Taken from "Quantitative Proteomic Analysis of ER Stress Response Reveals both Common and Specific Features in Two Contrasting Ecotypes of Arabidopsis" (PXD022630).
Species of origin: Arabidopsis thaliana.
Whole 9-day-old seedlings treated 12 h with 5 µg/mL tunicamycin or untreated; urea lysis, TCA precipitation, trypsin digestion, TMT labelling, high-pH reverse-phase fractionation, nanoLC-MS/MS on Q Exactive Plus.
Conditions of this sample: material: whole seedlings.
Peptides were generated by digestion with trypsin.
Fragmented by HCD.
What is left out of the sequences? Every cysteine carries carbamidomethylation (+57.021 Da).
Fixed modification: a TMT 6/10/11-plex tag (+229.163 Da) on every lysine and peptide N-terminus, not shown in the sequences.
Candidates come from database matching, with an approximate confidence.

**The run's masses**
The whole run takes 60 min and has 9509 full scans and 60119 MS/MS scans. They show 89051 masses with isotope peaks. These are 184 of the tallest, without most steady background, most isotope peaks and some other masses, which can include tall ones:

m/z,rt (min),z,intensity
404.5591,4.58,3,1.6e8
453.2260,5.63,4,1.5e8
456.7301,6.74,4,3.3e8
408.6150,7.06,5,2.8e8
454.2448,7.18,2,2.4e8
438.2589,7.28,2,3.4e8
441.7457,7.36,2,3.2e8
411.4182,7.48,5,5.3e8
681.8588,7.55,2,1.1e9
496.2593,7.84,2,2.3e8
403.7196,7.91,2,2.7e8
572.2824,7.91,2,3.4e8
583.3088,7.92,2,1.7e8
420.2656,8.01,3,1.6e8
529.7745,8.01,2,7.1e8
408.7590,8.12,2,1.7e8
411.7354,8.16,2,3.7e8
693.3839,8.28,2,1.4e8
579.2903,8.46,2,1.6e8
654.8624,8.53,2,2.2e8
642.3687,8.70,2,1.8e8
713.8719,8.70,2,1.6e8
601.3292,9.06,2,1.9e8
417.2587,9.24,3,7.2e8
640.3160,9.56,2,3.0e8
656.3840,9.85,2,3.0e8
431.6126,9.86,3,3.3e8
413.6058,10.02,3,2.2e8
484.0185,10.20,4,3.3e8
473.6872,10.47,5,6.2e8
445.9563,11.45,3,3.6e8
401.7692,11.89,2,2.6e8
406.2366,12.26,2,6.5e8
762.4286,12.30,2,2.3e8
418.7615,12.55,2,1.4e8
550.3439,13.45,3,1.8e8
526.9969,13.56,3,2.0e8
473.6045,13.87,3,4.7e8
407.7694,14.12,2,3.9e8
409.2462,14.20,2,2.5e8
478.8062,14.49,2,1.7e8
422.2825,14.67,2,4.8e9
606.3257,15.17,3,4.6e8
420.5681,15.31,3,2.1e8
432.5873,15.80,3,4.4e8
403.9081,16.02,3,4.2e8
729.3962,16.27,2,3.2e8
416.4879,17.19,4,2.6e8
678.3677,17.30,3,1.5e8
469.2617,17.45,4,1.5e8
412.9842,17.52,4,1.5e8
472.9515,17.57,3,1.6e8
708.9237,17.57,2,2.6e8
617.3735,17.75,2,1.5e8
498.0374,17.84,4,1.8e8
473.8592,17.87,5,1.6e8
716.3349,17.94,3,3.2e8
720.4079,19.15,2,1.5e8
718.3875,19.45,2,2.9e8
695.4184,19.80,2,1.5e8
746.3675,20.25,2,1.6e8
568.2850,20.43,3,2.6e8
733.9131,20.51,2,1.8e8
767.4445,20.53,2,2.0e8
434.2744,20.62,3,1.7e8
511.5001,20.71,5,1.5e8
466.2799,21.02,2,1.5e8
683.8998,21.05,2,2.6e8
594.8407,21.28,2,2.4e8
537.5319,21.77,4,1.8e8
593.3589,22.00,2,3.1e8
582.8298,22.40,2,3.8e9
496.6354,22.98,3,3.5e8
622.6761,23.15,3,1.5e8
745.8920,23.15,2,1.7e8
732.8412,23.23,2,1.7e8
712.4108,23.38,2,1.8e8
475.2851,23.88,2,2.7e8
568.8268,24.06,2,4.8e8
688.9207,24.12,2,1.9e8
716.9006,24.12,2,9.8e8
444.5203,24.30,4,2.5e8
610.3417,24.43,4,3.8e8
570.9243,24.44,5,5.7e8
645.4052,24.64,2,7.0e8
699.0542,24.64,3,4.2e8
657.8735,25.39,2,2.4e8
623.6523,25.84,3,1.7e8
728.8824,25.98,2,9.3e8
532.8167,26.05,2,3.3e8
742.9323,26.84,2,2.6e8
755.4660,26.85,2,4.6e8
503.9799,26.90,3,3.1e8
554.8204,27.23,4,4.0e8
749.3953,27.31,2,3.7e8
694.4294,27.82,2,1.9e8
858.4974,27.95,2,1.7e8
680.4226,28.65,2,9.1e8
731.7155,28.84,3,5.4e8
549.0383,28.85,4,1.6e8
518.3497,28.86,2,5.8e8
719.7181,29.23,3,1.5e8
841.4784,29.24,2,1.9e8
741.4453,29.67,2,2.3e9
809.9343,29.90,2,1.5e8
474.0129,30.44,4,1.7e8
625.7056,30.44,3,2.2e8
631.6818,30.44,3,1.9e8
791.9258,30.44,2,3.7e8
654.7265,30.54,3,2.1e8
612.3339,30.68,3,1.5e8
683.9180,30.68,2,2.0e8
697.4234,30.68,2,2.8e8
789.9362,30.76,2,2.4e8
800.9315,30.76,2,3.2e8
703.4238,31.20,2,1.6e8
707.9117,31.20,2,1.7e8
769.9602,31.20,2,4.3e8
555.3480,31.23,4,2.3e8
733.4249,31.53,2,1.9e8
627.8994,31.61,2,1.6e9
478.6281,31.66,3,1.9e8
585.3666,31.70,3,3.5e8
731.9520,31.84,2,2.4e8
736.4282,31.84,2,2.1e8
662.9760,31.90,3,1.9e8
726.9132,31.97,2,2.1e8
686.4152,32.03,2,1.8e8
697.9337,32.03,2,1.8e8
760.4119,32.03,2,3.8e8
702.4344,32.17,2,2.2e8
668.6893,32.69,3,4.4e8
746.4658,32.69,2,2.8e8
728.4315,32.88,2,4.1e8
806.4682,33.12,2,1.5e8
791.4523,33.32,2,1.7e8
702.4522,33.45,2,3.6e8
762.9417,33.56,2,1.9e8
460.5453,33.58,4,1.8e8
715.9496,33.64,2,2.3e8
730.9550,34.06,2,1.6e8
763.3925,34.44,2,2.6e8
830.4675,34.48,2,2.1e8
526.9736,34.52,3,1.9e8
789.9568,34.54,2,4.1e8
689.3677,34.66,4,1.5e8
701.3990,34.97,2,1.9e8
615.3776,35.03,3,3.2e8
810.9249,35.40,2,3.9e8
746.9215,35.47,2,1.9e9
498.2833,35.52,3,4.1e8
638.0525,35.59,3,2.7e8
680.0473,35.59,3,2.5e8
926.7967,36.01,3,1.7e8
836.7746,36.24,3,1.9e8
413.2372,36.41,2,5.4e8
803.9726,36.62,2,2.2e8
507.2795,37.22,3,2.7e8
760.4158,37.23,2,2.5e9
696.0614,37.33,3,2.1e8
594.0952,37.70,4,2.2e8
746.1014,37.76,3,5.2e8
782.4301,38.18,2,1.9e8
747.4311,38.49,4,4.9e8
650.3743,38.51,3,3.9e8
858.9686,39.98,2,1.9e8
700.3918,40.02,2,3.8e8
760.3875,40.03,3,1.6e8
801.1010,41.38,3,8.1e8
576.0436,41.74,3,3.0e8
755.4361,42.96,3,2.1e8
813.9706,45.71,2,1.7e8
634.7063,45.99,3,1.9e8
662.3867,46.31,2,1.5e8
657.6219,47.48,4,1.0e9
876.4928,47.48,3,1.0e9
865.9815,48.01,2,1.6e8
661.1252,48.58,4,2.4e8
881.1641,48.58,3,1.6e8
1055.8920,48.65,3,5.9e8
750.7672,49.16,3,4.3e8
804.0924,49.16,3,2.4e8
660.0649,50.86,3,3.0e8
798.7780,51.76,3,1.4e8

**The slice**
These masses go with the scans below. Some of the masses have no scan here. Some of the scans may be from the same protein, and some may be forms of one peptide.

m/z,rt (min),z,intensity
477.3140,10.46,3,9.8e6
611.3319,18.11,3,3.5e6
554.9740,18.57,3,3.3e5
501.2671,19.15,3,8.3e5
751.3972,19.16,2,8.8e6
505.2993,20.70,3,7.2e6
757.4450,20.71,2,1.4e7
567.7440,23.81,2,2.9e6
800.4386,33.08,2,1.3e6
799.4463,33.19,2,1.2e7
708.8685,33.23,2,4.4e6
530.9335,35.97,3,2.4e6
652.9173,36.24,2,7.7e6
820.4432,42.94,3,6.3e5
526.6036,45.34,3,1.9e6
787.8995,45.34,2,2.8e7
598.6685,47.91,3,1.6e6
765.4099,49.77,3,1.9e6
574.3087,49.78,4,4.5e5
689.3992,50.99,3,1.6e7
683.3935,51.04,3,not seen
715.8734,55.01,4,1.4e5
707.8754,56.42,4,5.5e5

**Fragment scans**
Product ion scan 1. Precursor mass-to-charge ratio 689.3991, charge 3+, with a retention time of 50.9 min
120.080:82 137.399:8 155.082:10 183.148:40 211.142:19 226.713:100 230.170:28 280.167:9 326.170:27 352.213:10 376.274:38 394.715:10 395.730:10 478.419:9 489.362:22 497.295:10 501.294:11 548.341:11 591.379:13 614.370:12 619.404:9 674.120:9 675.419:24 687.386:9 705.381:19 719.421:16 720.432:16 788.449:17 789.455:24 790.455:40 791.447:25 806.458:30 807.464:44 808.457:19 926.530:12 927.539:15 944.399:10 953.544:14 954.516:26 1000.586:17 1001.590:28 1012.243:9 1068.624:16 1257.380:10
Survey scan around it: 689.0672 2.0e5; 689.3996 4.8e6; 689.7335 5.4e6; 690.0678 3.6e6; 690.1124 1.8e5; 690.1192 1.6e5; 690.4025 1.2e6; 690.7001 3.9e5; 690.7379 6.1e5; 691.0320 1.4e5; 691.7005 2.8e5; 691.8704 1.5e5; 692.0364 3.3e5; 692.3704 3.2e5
Best candidate: LFTQSFLPLDGEIK
Est. probability: 99%
Protein: LysoPL2 (AXX17_At1g47060, A0A178W748)
Interpreted peaks: 376.274 y1; 489.362 y2; 675.419 y4; 790.455 y5; 395.730 y5^2; 1000.586 y7; 591.379 b3; 719.421 b4; 806.458 b5; 953.544 b6; 548.341 y8-18^2; 788.449 b5-18; 789.455 b5-17; 326.170 internal PLD; 120.080 F immonium; 230.170 tag ion; 791.447 y5 M+1

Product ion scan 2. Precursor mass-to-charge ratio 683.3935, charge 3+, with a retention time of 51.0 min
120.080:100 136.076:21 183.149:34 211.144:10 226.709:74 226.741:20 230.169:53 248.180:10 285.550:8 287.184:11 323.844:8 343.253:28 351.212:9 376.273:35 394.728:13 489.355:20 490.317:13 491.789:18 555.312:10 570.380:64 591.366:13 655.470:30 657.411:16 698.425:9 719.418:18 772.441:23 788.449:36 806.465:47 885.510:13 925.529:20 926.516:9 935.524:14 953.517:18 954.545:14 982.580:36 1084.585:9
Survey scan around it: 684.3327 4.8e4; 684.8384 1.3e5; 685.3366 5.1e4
Against scan 1, this peptide measures about 18.02 Da lighter. The peaks in common include scan 1's b3, b4, b5, y1 and y2. Shifted by that mass: scan 1's y4 to 657.411, y5 to 772.441, y7 to 982.580.
Best candidate: LFTQSFLPLDGE[Dehydrated]IK
Est. probability: 85%
Protein: LysoPL2 (AXX17_At1g47060, A0A178W748)
Interpreted peaks: 376.273 y1; 489.355 y2; 657.411 y4; 772.441 y5; 885.510 y6; 982.580 y7; 491.789 y7^2; 343.253 b1; 490.317 b2; 591.366 b3; 719.418 b4; 806.465 b5; 953.517 b6; 788.449 b5-18; 935.524 b6-18; 925.529 a6; 183.149 internal LP-28; 211.144 internal LP; 120.080 F immonium; 230.169 tag ion

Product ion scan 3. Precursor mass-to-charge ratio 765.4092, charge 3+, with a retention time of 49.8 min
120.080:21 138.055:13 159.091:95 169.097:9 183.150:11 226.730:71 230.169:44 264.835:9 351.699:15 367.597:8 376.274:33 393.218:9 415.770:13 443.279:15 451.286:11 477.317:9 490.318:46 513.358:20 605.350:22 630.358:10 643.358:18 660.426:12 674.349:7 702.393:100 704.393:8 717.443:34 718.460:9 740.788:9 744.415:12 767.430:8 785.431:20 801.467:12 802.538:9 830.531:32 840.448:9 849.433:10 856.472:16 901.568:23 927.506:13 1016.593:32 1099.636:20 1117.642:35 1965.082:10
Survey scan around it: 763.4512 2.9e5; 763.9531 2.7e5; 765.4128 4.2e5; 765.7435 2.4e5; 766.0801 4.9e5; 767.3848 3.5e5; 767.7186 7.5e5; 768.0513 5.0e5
Best candidate: GLLFGLADTWAAM[Oxidation]PDNK
Est. probability: 99%
Protein: LysoPL2 (AXX17_At1g47060, A0A178W748)
Interpreted peaks: 376.274 y1; 490.318 y2; 702.393 y4; 351.699 y4^2; 849.433 y5; 513.358 b3; 660.426 b4; 717.443 b5; 830.531 b6; 901.568 b7; 1016.593 b8; 1117.642 b9; 785.431 y5-64; 856.472 y6-64; 927.506 y7-64; 1099.636 b9-18; 802.538 a6; 120.080 F immonium; 159.091 W immonium; 230.169 tag ion

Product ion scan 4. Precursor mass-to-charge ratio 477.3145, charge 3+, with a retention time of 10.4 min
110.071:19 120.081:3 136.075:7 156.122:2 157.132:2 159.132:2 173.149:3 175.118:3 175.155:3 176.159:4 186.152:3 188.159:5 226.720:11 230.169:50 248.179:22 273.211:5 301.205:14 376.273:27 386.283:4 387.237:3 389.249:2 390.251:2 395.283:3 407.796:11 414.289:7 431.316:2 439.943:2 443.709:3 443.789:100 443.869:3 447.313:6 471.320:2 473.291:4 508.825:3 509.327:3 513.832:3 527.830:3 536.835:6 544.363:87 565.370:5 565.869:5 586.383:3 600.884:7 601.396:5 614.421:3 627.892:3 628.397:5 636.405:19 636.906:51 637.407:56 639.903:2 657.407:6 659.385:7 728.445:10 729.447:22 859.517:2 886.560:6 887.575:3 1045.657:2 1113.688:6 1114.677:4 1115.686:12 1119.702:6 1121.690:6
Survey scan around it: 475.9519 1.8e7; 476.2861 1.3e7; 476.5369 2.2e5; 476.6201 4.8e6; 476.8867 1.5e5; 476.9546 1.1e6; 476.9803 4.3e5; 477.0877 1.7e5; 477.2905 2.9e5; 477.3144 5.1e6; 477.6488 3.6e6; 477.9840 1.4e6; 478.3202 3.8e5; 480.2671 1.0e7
Best candidate: AIKDPAK
Est. probability: 99%
Protein: LysoPL2 (AXX17_At1g47060, A0A178W748)
Interpreted peaks: 376.273 y1; 447.313 y2; 544.363 y3; 659.385 y4; 508.825 y5^2; 565.370 y6^2; 301.205 b1; 414.289 b2; 386.283 b3^2; 886.560 b4; 443.789 b4^2; 527.830 b6^2; 273.211 a1; 471.320 parent-18^3; 230.169 tag ion; 509.327 y5^2 M+1; 565.869 y6^2 M+1; 887.575 b4 M+1

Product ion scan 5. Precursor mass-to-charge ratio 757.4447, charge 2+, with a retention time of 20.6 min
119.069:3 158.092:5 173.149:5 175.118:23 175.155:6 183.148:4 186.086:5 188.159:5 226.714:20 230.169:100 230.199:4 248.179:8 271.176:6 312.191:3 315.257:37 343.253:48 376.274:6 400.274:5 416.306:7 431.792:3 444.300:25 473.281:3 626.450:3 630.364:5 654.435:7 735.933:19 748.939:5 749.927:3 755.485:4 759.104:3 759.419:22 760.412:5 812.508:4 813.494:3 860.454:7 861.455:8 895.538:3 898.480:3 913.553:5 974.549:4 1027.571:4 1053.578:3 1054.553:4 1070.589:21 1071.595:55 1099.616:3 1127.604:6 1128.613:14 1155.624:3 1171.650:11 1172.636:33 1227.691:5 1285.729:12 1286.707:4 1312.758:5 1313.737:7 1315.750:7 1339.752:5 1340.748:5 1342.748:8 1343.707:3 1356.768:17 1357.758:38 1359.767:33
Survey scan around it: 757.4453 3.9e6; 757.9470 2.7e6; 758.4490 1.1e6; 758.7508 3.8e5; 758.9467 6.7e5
Best candidate: ITPLTGTQGQIR
Est. probability: 99%
Protein: Peroxidase 32 (PER32, Q9LHB9)
Interpreted peaks: 175.118 y1; 473.281 y4; 860.454 y8; 1070.589 y10; 1171.650 y11; 343.253 b1; 444.300 b2; 654.435 b4; 755.485 b5; 812.508 b6; 913.553 b7; 158.092 y1-17; 271.176 y2-17; 895.538 b7-18; 315.257 a1; 416.306 a2; 626.450 a4; 748.939 parent-17^2; 312.191 internal TPL; 230.169 tag ion; 861.455 y8 M+1

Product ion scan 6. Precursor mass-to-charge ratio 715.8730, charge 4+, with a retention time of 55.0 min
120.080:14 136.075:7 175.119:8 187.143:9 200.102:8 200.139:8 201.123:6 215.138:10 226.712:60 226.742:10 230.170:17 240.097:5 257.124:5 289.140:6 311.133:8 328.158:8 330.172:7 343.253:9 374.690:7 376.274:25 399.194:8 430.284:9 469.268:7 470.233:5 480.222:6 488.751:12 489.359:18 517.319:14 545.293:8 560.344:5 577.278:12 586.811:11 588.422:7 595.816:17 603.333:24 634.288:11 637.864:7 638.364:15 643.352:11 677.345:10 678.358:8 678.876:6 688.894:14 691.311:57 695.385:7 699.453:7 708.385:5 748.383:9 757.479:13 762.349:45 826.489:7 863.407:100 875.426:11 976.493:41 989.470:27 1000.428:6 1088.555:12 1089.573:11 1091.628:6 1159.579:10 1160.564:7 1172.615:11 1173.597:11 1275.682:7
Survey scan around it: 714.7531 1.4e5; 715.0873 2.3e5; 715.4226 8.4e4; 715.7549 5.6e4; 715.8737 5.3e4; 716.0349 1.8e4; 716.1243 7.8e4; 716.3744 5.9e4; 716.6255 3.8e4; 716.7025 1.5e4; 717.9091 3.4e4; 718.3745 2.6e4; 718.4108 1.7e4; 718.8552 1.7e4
Best candidate: TVSCADILTIAAQQAVNLAGGPSW[Dioxidation]R
Est. probability: 85%
Protein: Peroxidase 32 (PER32, Q9LHB9)
Interpreted peaks: 175.119 y1; 480.222 y3; 577.278 y4; 289.140 y4^2; 634.288 y5; 691.311 y6; 762.349 y7; 875.426 y8; 989.470 y9; 1088.555 y10; 1159.579 y11; 430.284 b2; 517.319 b3; 677.345 b4; 748.383 b5; 863.407 b6; 976.493 b7; 1089.573 b8; 187.143 internal LT-28; 200.102 internal AQ; 215.138 internal LT; 257.124 internal QQ; 328.158 internal AQQ; 399.194 internal AAQQ; 230.170 tag ion; 678.358 b4 M+1; 1160.564 y11 M+1

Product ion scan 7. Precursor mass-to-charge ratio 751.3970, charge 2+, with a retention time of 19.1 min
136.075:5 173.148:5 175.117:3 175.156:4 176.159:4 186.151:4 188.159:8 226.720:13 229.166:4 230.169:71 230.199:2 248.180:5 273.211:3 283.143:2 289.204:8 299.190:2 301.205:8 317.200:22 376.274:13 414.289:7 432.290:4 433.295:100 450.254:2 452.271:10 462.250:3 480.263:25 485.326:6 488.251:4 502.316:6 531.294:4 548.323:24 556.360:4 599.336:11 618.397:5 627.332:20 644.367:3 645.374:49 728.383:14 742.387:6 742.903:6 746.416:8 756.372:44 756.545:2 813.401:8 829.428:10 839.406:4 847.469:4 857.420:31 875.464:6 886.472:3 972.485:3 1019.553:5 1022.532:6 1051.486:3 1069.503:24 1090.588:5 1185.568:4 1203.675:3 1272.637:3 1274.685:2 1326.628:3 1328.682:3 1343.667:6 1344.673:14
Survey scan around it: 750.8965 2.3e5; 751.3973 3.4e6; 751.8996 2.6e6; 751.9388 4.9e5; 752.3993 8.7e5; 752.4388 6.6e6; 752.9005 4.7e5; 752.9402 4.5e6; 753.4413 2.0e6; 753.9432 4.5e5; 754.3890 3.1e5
Best candidate: SYFETPN[Deamidated]GK
Est. probability: 99%
Protein: LysoPL2 (AXX17_At1g47060, A0A178W748)
Interpreted peaks: 376.274 y1; 433.295 y2; 548.323 y3; 645.374 y4; 746.416 y5; 875.464 y6; 1022.532 y7; 317.200 b1; 480.263 b2; 627.332 b3; 756.372 b4; 857.420 b5; 1069.503 b7; 531.294 y3-17; 462.250 b2-18; 839.406 b5-18; 1051.486 b7-18; 289.204 a1; 452.271 a2; 599.336 a3; 728.383 a4; 829.428 a5; 742.387 parent-18^2; 136.075 Y immonium; 230.169 tag ion

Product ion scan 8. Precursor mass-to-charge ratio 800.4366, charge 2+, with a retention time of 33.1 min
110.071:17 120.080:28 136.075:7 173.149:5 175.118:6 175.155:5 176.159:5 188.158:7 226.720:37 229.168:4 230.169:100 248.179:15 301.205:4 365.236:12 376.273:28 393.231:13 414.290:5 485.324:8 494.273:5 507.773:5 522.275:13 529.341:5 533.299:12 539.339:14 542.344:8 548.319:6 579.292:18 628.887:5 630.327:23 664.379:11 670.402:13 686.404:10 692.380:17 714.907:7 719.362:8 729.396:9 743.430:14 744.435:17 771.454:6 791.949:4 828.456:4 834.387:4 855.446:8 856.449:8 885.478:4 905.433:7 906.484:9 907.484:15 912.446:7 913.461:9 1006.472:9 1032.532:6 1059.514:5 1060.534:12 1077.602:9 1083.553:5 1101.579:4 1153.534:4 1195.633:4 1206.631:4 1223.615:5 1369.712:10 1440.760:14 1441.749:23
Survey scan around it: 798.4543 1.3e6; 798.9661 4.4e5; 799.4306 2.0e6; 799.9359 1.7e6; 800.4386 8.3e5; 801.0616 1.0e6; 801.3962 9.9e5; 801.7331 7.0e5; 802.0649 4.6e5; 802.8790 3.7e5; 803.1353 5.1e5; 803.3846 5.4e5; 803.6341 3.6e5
Best candidate: YEGLYGFYK with an M+2 precursor
Est. probability: 99%
Protein: Peroxisomal nicotinamide adenine dinucleotide carrier (PXN, O04200)
Interpreted peaks: 376.273 y1; 539.339 y2; 686.404 y3; 743.430 y4; 906.484 y5; 393.231 b1; 522.275 b2; 579.292 b3; 692.380 b4; 855.446 b5; 912.446 b6; 1059.514 b7; 365.236 a1; 494.273 a2; 664.379 a4; 120.080 F immonium; 136.075 Y immonium; 230.169 tag ion; 744.435 y4 M+1; 856.449 b5 M+1; 907.484 y5 M+1; 913.461 b6 M+1; 1060.534 b7 M+1

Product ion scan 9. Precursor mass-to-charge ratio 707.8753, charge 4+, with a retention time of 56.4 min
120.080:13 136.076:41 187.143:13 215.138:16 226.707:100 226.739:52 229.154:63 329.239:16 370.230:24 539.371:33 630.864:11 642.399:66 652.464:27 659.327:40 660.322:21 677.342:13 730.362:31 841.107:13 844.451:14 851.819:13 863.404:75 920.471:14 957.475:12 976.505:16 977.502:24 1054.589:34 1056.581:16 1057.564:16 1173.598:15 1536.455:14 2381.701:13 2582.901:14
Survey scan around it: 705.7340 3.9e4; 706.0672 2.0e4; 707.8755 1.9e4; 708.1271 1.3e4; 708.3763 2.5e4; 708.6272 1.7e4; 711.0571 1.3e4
Compared with scan 6, the neutral mass is about 31.99 Da lighter. Recurring here: that scan's b4, b6 and b7. Shifted by that mass: scan 6's y6 to 659.327, y7 to 730.362, y9 to 957.475, y10 to 1056.581.
Best candidate: TVSCADILTIAAQQAVNLAGGPSWR
Est. probability: 90%
Protein: Peroxidase 32 (PER32, Q9LHB9)
Interpreted peaks: 659.327 y6; 730.362 y7; 957.475 y9; 1056.581 y10; 677.342 b4; 863.404 b6; 976.505 b7; 660.322 y6 M+1

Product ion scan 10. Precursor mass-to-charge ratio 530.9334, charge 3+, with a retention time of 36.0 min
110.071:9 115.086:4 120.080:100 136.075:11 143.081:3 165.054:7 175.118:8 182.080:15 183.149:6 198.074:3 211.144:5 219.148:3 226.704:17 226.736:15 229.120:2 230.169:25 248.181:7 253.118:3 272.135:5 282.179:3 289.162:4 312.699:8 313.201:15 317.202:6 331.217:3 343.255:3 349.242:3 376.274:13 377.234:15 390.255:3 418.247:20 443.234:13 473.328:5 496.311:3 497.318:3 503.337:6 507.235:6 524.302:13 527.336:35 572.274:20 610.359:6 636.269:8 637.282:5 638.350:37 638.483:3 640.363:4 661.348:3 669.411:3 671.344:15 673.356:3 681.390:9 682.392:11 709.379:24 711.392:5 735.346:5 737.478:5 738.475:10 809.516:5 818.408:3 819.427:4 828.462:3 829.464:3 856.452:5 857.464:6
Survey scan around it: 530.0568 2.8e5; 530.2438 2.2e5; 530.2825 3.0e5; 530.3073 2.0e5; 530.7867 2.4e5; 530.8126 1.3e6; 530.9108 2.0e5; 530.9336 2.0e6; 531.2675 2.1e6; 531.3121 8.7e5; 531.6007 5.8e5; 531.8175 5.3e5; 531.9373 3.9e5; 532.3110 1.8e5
Best candidate: FFNAFVEAM[Oxidation]NR
Est. probability: 99%
Protein: Peroxidase 32 (PER32, Q9LHB9) (or a close relative)
Interpreted peaks: 175.118 y1; 289.162 y2; 507.235 y4; 636.269 y5; 735.346 y6; 377.234 b1; 524.302 b2; 638.350 b3; 709.379 b4; 856.452 b5; 272.135 y2-17; 443.234 y4-64; 572.274 y5-64; 671.344 y6-64; 818.408 y7-64; 349.242 a1; 496.311 a2; 610.359 a3; 681.390 a4; 828.462 a5; 120.080 F immonium; 230.169 tag ion; 637.282 y5 M+1

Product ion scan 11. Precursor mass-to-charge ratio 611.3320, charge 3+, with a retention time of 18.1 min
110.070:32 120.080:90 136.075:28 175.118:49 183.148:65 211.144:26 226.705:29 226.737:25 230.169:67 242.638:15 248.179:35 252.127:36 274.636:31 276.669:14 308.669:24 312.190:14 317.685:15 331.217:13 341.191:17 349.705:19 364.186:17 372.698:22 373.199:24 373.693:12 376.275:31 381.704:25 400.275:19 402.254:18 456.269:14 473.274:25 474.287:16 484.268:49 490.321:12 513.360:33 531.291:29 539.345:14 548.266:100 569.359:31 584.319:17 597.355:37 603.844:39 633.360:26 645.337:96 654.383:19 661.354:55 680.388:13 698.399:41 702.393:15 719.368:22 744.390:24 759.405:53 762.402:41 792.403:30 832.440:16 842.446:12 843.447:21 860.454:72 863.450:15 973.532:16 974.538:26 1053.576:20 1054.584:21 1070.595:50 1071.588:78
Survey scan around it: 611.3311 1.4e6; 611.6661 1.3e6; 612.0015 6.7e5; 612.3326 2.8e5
Against scan 5, this peptide measures about 318.10 Da heavier. Recurring here: scan 5's y1, y4, y8 and y10. Moved by the same mass: that scan's b1 to 661.354 (b4 here), b2 to 762.402 (b5 here).
Best candidate: M[Oxidation]GNITPLTGTQGQIR
Est. probability: 99%
Protein: Peroxidase 32 (PER32, Q9LHB9)
Interpreted peaks: 175.118 y1; 473.274 y4; 702.393 y6; 759.405 y7; 860.454 y8; 973.532 y9; 1070.595 y10; 548.266 b3; 661.354 b4; 762.402 b5; 584.319 y5-17; 843.447 y8-17; 1053.576 y10-17; 484.268 b3-64; 597.355 b4-64; 698.399 b5-64; 744.390 b5-18; 633.360 a4; 312.190 internal ITP; 230.169 tag ion; 1054.584 y10-17 M+1

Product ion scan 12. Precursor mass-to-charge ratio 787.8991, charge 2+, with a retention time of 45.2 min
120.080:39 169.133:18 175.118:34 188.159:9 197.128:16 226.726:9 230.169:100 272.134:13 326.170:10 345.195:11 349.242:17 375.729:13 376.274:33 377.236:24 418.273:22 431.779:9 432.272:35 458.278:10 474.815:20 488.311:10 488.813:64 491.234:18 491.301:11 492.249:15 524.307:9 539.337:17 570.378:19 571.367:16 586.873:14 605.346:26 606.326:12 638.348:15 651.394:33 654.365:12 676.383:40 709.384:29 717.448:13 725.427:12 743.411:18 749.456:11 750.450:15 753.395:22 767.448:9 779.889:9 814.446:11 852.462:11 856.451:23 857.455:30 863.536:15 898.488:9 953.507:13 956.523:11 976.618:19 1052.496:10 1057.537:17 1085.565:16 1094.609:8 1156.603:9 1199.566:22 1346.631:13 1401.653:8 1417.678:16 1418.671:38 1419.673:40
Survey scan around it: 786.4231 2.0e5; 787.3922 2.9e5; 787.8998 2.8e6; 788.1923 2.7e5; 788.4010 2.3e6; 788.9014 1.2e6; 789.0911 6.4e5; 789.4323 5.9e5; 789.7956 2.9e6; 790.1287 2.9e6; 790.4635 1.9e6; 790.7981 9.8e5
Compared with scan 10, this peptide measures about 15.99 Da lighter. The peaks in common include scan 10's b1, b2, b3, b4, b5 and y1. Moved by the same mass: that scan's y4 to 491.234.
Best candidate: FFNAFVEAMNR
Est. probability: 99%
Protein: Peroxidase 32 (PER32, Q9LHB9) (or a close relative)
Interpreted peaks: 175.118 y1; 491.234 y4; 377.236 b1; 524.307 b2; 638.348 b3; 709.384 b4; 856.451 b5; 272.134 y2-17; 349.242 a1; 120.080 F immonium; 230.169 tag ion

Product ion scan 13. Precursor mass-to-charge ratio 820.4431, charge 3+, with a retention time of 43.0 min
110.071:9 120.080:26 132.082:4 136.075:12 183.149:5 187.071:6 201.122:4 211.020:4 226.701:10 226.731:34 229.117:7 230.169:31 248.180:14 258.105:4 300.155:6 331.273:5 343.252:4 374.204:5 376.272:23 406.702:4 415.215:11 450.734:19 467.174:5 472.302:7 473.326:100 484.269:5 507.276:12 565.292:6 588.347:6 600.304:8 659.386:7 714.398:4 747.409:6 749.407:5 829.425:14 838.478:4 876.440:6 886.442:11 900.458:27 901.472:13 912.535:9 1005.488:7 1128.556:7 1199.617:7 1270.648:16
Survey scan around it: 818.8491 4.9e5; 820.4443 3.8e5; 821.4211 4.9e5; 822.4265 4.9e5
Best candidate: IENQDAIDAAIVGM[Oxidation]LADPK with an M+1 precursor
Est. probability: 70%
Other contenders: LENQDAIDAAIVGM[Oxidation]LADPK with an M+1 precursor - 25%
The I/L forms fit the peaks equally well.
Protein: ATPase 11, plasma membrane-type (AHA11, Q9LV11) (or a close relative)
Interpreted peaks for the first candidate: 376.272 y1; 473.326 y2; 588.347 y3; 659.386 y4; 343.252 b1; 472.302 b2; 714.398 b4; 829.425 b5; 900.458 b6; 1128.556 b8; 1199.617 b9; 1270.648 b10; 901.472 y6-18; 912.535 y7-64; 187.071 internal DA; 201.122 internal ID-28; 229.117 internal ID; 258.105 internal DAA; 300.155 internal DAI; 230.169 tag ion

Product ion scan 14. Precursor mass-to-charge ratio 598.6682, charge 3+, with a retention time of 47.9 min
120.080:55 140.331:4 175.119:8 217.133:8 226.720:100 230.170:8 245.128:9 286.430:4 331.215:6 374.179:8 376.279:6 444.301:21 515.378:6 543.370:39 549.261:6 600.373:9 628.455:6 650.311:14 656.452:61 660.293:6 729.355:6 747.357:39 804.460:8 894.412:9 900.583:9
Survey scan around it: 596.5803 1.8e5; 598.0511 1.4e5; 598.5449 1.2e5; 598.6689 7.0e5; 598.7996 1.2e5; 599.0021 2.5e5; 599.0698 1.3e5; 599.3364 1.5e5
Best candidate: TLVLPFFPTGTSER
Est. probability: 99%
Protein: Ribose-phosphate pyrophosphokinase 3, chloroplastic (PRS3, Q93Z66)
Interpreted peaks: 175.119 y1; 549.261 y5; 650.311 y6; 747.357 y7; 374.179 y7^2; 894.412 y8; 331.215 b1; 444.301 b2; 543.370 b3; 656.452 b4; 900.583 b6; 729.355 y7-18; 515.378 a3; 628.455 a4; 217.133 internal PF-28; 245.128 internal PF; 120.080 F immonium; 230.170 tag ion

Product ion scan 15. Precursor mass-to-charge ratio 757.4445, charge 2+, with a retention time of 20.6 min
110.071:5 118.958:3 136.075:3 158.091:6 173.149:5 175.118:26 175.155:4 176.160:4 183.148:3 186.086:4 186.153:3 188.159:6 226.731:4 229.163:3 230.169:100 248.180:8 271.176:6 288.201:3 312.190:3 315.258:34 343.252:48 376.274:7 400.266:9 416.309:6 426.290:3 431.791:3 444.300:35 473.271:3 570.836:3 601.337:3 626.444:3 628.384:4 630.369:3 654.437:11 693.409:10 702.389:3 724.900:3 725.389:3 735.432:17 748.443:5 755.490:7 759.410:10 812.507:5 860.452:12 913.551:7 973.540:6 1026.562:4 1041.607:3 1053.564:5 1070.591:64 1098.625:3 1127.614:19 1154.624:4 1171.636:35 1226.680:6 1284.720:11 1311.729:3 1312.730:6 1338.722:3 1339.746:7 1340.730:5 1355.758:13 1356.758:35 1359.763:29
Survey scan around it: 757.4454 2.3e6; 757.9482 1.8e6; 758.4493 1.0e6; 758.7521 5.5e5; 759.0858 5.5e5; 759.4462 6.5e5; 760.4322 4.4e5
Same precursor as scan 5 and at about the same time. Recurring here: that scan's b4, b5, b6, b7, y1, y8, y10 and y11.
Best candidate: ITPLTGTQGQIR
Est. probability: 99%
Protein: Peroxidase 32 (PER32, Q9LHB9)
Interpreted peaks: 175.118 y1; 288.201 y2; 601.337 y5; 702.389 y6; 759.410 y7; 860.452 y8; 973.540 y9; 1070.591 y10; 1171.636 y11; 343.252 b1; 444.300 b2; 654.437 b4; 755.490 b5; 812.507 b6; 913.551 b7; 1041.607 b8; 1098.625 b9; 1226.680 b10; 158.091 y1-17; 271.176 y2-17; 1053.564 y10-17; 1154.624 y11-17; 426.290 b2-18; 315.258 a1; 416.309 a2; 626.444 a4; 748.443 parent-18^2; 186.086 internal QG; 312.190 internal TPL; 230.169 tag ion

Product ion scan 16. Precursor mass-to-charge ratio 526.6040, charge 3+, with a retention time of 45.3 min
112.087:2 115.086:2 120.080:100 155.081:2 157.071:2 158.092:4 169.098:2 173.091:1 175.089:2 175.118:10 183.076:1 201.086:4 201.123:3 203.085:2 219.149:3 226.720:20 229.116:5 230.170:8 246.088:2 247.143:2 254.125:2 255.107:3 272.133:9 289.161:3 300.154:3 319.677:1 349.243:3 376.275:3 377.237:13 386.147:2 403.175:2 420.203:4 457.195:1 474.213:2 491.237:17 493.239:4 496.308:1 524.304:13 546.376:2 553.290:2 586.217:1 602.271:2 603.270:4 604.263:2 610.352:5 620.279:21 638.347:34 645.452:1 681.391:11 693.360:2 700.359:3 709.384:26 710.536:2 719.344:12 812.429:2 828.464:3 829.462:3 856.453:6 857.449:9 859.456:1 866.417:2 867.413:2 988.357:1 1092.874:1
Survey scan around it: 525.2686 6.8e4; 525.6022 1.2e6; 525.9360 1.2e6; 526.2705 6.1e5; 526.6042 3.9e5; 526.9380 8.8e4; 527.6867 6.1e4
Best candidate: FFNAFVEAMNR with an M+3 precursor
Est. probability: 99%
Protein: Peroxidase 32 (PER32, Q9LHB9) (or a close relative)
Interpreted peaks: 175.118 y1; 289.161 y2; 420.203 y3; 491.237 y4; 620.279 y5; 719.344 y6; 866.417 y7; 377.237 b1; 524.304 b2; 638.347 b3; 709.384 b4; 856.453 b5; 158.092 y1-17; 272.133 y2-17; 403.175 y3-17; 474.213 y4-17; 602.271 y5-18; 349.243 a1; 496.308 a2; 610.352 a3; 681.391 a4; 828.464 a5; 173.091 internal EA-28; 175.089 internal AM-28; 183.076 internal EA-18; 201.086 internal EA; 201.123 internal VE-28; 203.085 internal AM; 219.149 internal FV-28; 229.116 internal VE; 246.088 internal MN; 247.143 internal FV; 300.154 internal VEA; 112.087 R-17 immonium; 120.080 F immonium; 230.170 tag ion; 603.270 y5-18 M+1; 604.263 y5-18 M+2; 829.462 a5 M+1; 857.449 b5 M+1; 867.413 y7 M+1

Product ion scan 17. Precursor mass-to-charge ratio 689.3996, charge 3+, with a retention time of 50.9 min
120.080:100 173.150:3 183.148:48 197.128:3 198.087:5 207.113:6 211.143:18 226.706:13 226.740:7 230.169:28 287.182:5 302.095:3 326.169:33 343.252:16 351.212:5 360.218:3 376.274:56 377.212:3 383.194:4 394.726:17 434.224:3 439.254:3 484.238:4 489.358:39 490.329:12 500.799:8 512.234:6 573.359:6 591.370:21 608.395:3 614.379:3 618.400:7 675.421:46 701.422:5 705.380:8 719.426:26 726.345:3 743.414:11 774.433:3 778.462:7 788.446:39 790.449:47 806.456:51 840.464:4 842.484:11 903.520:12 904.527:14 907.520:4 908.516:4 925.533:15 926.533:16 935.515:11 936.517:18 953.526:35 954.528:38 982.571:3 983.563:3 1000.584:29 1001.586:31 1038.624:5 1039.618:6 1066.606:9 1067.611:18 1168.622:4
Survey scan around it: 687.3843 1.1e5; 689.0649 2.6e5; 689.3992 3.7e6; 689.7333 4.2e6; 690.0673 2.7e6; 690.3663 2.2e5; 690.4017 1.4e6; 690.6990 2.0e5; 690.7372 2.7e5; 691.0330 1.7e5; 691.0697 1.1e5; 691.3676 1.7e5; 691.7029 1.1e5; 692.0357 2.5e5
Same precursor as scan 1 and at about the same time. Shared peaks include that scan's b4, b5, b6, y1, y2, y4, y5 and y7.
Best candidate: LFTQSFLPLDGEIK
Est. probability: 99%
Protein: LysoPL2 (AXX17_At1g47060, A0A178W748)
Interpreted peaks: 376.274 y1; 489.358 y2; 618.400 y3; 675.421 y4; 790.449 y5; 1000.584 y7; 500.799 y7^2; 343.252 b1; 591.370 b3; 719.426 b4; 806.456 b5; 953.526 b6; 1066.606 b7; 982.571 y7-18; 983.563 y7-17; 573.359 b3-18; 701.422 b4-18; 788.446 b5-18; 935.515 b6-18; 778.462 a5; 925.533 a6; 1038.624 a7; 183.148 internal LP-28; 211.143 internal LP; 302.095 internal DGE; 326.169 internal PLD; 383.194 internal PLDG; 439.254 internal LPLD; 512.234 internal PLDGE; 120.080 F immonium; 230.169 tag ion; 926.533 a6 M+1; 954.528 b6 M+1; 1001.586 y7 M+1; 1039.618 a7 M+1

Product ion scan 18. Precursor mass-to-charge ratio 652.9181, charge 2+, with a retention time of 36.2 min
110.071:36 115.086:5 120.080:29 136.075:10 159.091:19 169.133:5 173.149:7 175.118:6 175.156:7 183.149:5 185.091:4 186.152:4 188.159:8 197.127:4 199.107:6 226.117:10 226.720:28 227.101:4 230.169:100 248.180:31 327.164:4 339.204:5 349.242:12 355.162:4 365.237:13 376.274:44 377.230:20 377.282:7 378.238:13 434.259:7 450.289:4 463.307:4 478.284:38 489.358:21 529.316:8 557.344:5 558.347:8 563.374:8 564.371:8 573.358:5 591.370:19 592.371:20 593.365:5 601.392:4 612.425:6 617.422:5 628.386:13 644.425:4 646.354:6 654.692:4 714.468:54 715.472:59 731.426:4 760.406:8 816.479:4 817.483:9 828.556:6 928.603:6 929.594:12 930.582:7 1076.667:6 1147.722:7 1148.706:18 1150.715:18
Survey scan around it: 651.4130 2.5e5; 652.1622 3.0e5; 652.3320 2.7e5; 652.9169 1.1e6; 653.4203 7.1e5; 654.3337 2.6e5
Best candidate: FTLPQLK
Est. probability: 99%
Protein: Peroxidase 32 (PER32, Q9LHB9) (or a close relative)
Interpreted peaks: 376.274 y1; 489.358 y2; 617.422 y3; 714.468 y4; 928.603 y6; 377.230 b1; 478.284 b2; 591.370 b3; 816.479 b5; 573.358 b3-18; 349.242 a1; 450.289 a2; 563.374 a3; 339.204 internal LPQ; 120.080 F immonium; 230.169 tag ion; 377.282 y1 M+1

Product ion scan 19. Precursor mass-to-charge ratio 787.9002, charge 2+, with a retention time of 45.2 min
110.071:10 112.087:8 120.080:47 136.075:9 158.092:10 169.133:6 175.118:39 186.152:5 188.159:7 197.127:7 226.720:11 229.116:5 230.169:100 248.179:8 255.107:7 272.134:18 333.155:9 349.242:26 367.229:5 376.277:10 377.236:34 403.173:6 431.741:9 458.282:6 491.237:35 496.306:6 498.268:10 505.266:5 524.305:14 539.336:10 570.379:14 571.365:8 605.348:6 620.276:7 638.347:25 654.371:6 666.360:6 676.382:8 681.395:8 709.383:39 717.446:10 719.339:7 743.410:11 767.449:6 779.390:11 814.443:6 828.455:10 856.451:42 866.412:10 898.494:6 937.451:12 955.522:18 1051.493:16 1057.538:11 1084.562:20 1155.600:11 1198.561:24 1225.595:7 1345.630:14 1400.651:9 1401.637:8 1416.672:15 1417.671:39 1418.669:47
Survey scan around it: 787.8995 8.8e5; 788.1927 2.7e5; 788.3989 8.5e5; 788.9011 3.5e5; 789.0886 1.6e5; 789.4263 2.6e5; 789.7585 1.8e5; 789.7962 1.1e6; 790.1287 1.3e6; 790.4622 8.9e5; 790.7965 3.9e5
The same precursor as scan 12 and at about the same time. Recurring here: that scan's b1, b2, b3, b4, b5, y1 and y4.
Best candidate: FFNAFVEAMNR
Est. probability: 99%
Protein: Peroxidase 32 (PER32, Q9LHB9) (or a close relative)
Interpreted peaks: 175.118 y1; 491.237 y4; 620.276 y5; 719.339 y6; 866.412 y7; 937.451 y8; 1051.493 y9; 1198.561 y10; 377.236 b1; 524.305 b2; 638.347 b3; 709.383 b4; 856.451 b5; 955.522 b6; 1084.562 b7; 1155.600 b8; 158.092 y1-17; 272.134 y2-17; 403.173 y3-17; 349.242 a1; 496.306 a2; 681.395 a4; 828.455 a5; 779.390 parent-17^2; 229.116 internal VE; 333.155 internal FNA; 112.087 R-17 immonium; 120.080 F immonium; 230.169 tag ion

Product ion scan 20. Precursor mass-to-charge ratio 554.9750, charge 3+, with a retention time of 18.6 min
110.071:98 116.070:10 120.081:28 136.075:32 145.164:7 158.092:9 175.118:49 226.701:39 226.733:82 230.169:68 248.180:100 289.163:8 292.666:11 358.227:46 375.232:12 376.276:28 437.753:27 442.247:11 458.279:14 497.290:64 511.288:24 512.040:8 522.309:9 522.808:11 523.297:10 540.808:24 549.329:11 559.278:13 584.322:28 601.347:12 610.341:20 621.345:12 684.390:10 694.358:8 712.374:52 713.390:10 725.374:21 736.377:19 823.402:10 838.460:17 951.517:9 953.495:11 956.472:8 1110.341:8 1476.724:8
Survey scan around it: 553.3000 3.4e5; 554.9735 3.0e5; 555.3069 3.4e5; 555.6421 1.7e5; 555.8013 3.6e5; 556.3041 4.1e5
Best candidate: GAPEQILN[Deamidated]LAHNR
Est. probability: 98%
Protein: ATPase 11, plasma membrane-type (AHA11, Q9LV11)
Interpreted peaks: 175.118 y1; 289.163 y2; 610.341 y5; 725.374 y6; 838.460 y7; 951.517 y8; 358.227 b2; 584.322 b4; 712.374 b5; 158.092 y1-17; 694.358 b5-18; 736.377 b12-17^2; 684.390 a5; 110.071 H immonium; 230.169 tag ion; 713.390 b5 M+1

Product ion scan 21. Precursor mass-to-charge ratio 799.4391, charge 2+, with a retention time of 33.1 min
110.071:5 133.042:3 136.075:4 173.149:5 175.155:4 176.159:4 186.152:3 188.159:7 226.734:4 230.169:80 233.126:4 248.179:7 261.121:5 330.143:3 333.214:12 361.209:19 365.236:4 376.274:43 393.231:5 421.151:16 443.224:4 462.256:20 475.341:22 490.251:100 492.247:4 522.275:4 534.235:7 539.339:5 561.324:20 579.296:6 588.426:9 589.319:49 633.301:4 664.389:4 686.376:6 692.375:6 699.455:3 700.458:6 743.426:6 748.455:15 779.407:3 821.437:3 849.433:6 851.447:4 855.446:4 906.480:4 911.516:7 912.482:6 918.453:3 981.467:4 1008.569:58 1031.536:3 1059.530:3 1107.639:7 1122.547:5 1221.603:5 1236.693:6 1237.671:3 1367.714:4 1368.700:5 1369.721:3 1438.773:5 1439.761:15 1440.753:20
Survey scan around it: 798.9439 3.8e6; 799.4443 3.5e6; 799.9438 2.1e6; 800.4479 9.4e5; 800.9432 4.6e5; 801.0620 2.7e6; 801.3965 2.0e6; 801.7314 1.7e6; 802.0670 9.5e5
Best candidate: YEGLYGFYK
Est. probability: 90%
Protein: Peroxisomal nicotinamide adenine dinucleotide carrier (PXN, O04200)
Interpreted peaks: 376.274 y1; 539.339 y2; 743.426 y4; 906.480 y5; 393.231 b1; 522.275 b2; 579.296 b3; 692.375 b4; 855.446 b5; 1059.530 b7; 365.236 a1; 664.389 a4; 1031.536 a7; 136.075 Y immonium; 230.169 tag ion
Further peaks fit a co-eluting peptide: MEVPYCIVK/2 at m/z 798.94, with 475.341 y2; 490.251 b2; 588.426 y3; 589.319 b3; 686.376 b4; 748.455 y4; 849.433 b5; 911.516 y5; 1008.569 y6; 1107.639 y7; 1122.547 b7; 1221.603 b8; 1236.693 y8

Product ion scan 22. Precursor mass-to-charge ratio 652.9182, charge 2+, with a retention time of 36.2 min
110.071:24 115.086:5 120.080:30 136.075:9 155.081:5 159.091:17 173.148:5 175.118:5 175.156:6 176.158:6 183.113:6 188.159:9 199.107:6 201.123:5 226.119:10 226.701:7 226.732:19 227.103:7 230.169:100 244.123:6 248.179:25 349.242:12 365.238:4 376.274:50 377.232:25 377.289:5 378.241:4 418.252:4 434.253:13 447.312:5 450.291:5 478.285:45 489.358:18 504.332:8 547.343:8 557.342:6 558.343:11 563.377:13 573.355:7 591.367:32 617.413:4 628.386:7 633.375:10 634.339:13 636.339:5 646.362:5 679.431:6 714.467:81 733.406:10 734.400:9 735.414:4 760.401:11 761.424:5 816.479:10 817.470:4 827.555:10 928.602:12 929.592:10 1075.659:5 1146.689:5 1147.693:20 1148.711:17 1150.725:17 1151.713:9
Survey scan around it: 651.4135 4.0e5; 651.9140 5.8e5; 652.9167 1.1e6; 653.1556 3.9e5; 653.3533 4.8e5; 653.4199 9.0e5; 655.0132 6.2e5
The same precursor as scan 18 and at about the same time. The peaks in common include scan 18's b2, b3, b5, y1, y2, y3, y4 and y6.
Best candidate: FTLPQLK
Est. probability: 99%
Protein: Peroxidase 32 (PER32, Q9LHB9) (or a close relative)
Interpreted peaks: 376.274 y1; 489.358 y2; 617.413 y3; 714.467 y4; 827.555 y5; 928.602 y6; 377.232 b1; 478.285 b2; 591.367 b3; 816.479 b5; 573.355 b3-18; 349.242 a1; 450.291 a2; 563.377 a3; 226.119 internal PQ; 120.080 F immonium; 230.169 tag ion; 378.241 b1 M+1; 817.470 b5 M+1; 929.592 y6 M+1

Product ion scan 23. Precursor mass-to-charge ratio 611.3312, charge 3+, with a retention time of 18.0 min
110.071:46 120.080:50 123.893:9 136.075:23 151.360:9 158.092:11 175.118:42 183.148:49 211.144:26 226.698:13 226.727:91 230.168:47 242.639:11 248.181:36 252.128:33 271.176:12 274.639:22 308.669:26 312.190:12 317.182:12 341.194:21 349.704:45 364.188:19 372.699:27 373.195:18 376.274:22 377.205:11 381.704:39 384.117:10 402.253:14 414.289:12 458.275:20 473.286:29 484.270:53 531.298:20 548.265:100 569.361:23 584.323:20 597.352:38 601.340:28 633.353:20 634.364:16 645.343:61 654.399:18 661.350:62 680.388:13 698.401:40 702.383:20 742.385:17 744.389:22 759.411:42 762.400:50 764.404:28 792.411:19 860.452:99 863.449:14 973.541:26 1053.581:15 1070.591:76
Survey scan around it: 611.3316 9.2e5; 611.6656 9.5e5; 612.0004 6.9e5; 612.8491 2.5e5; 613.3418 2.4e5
Same precursor as scan 11 and at about the same time. Recurring here: scan 11's b5, y1, y4, y6, y7, y8, y9 and y10.
Best candidate: M[Oxidation]GNITPLTGTQGQIR
Est. probability: 99%
Protein: Peroxidase 32 (PER32, Q9LHB9)
Interpreted peaks: 175.118 y1; 473.286 y4; 601.340 y5; 702.383 y6; 759.411 y7; 860.452 y8; 973.541 y9; 1070.591 y10; 377.205 b1; 548.265 b3; 661.350 b4; 762.400 b5; 158.092 y1-17; 271.176 y2-17; 584.323 y5-17; 742.385 y7-17; 1053.581 y10-17; 484.270 b3-64; 597.352 b4-64; 698.401 b5-64; 744.389 b5-18; 633.353 a4; 312.190 internal ITP; 230.168 tag ion; 634.364 a4 M+1

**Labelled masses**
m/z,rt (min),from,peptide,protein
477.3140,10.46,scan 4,AIKDPAK,LysoPL2 (A0A178W748)
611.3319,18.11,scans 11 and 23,M[Oxidation]GNITPLTGTQGQIR,PER32
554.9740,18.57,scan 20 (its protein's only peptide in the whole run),GAPEQILN[Deamidated]LAHNR,AHA11 (rests on one peptide)
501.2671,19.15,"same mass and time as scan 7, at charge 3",SYFETPN[Deamidated]GK,LysoPL2 (A0A178W748)
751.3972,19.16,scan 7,SYFETPN[Deamidated]GK,LysoPL2 (A0A178W748)
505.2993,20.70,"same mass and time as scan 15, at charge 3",ITPLTGTQGQIR,PER32
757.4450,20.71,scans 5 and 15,ITPLTGTQGQIR,PER32
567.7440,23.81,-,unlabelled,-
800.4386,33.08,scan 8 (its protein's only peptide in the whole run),YEGLYGFYK with an M+2 precursor,PXN (rests on one peptide)
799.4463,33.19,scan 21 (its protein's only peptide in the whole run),YEGLYGFYK,PXN (rests on one peptide)
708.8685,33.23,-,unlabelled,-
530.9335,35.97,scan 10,FFNAFVEAM[Oxidation]NR,PER32 (or a close relative)
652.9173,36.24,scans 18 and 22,FTLPQLK,PER32 (or a close relative)
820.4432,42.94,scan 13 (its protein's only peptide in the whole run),IENQDAIDAAIVGM[Oxidation]LADPK with an M+1 precursor (I or L uncertain),AHA11 (or a close relative) (rests on one peptide)
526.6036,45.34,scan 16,FFNAFVEAMNR with an M+3 precursor,PER32 (or a close relative)
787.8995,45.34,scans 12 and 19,FFNAFVEAMNR,PER32 (or a close relative)
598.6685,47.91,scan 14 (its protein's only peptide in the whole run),TLVLPFFPTGTSER,PRS3 (rests on one peptide)
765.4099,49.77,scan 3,GLLFGLADTWAAM[Oxidation]PDNK,LysoPL2 (A0A178W748)
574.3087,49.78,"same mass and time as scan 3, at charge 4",GLLFGLADTWAAM[Oxidation]PDNK,LysoPL2 (A0A178W748)
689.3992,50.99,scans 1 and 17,LFTQSFLPLDGEIK,LysoPL2 (A0A178W748)
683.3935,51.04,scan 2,LFTQSFLPLDGE[Dehydrated]IK,LysoPL2 (A0A178W748)
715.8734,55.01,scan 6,TVSCADILTIAAQQAVNLAGGPSW[Dioxidation]R,PER32
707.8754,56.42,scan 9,TVSCADILTIAAQQAVNLAGGPSWR,PER32

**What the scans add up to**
- Scans 1, 2, 3, 4, 7 and 17: 4 peptides of LysoPL2 (AXX17_At1g47060, A0A178W748). These scans cover residues 43-65, 193-209 and 214-220 of its 333 residues.
- Scans 5, 6, 9, 10, 11, 12, 15, 16, 18, 19, 22 and 23: 5 peptides of Peroxidase 32 (PER32, Q9LHB9). These scans cover residues 123-147, 172-178 and 302-327 of its 352 residues. 2 of the peptides could also come from a close relative.
- Scans 13 and 20: 2 peptides of ATPase 11, plasma membrane-type (AHA11, Q9LV11). These scans cover residues 372-390 and 428-440 of its 956 residues. 1 of the peptides could also come from a close relative.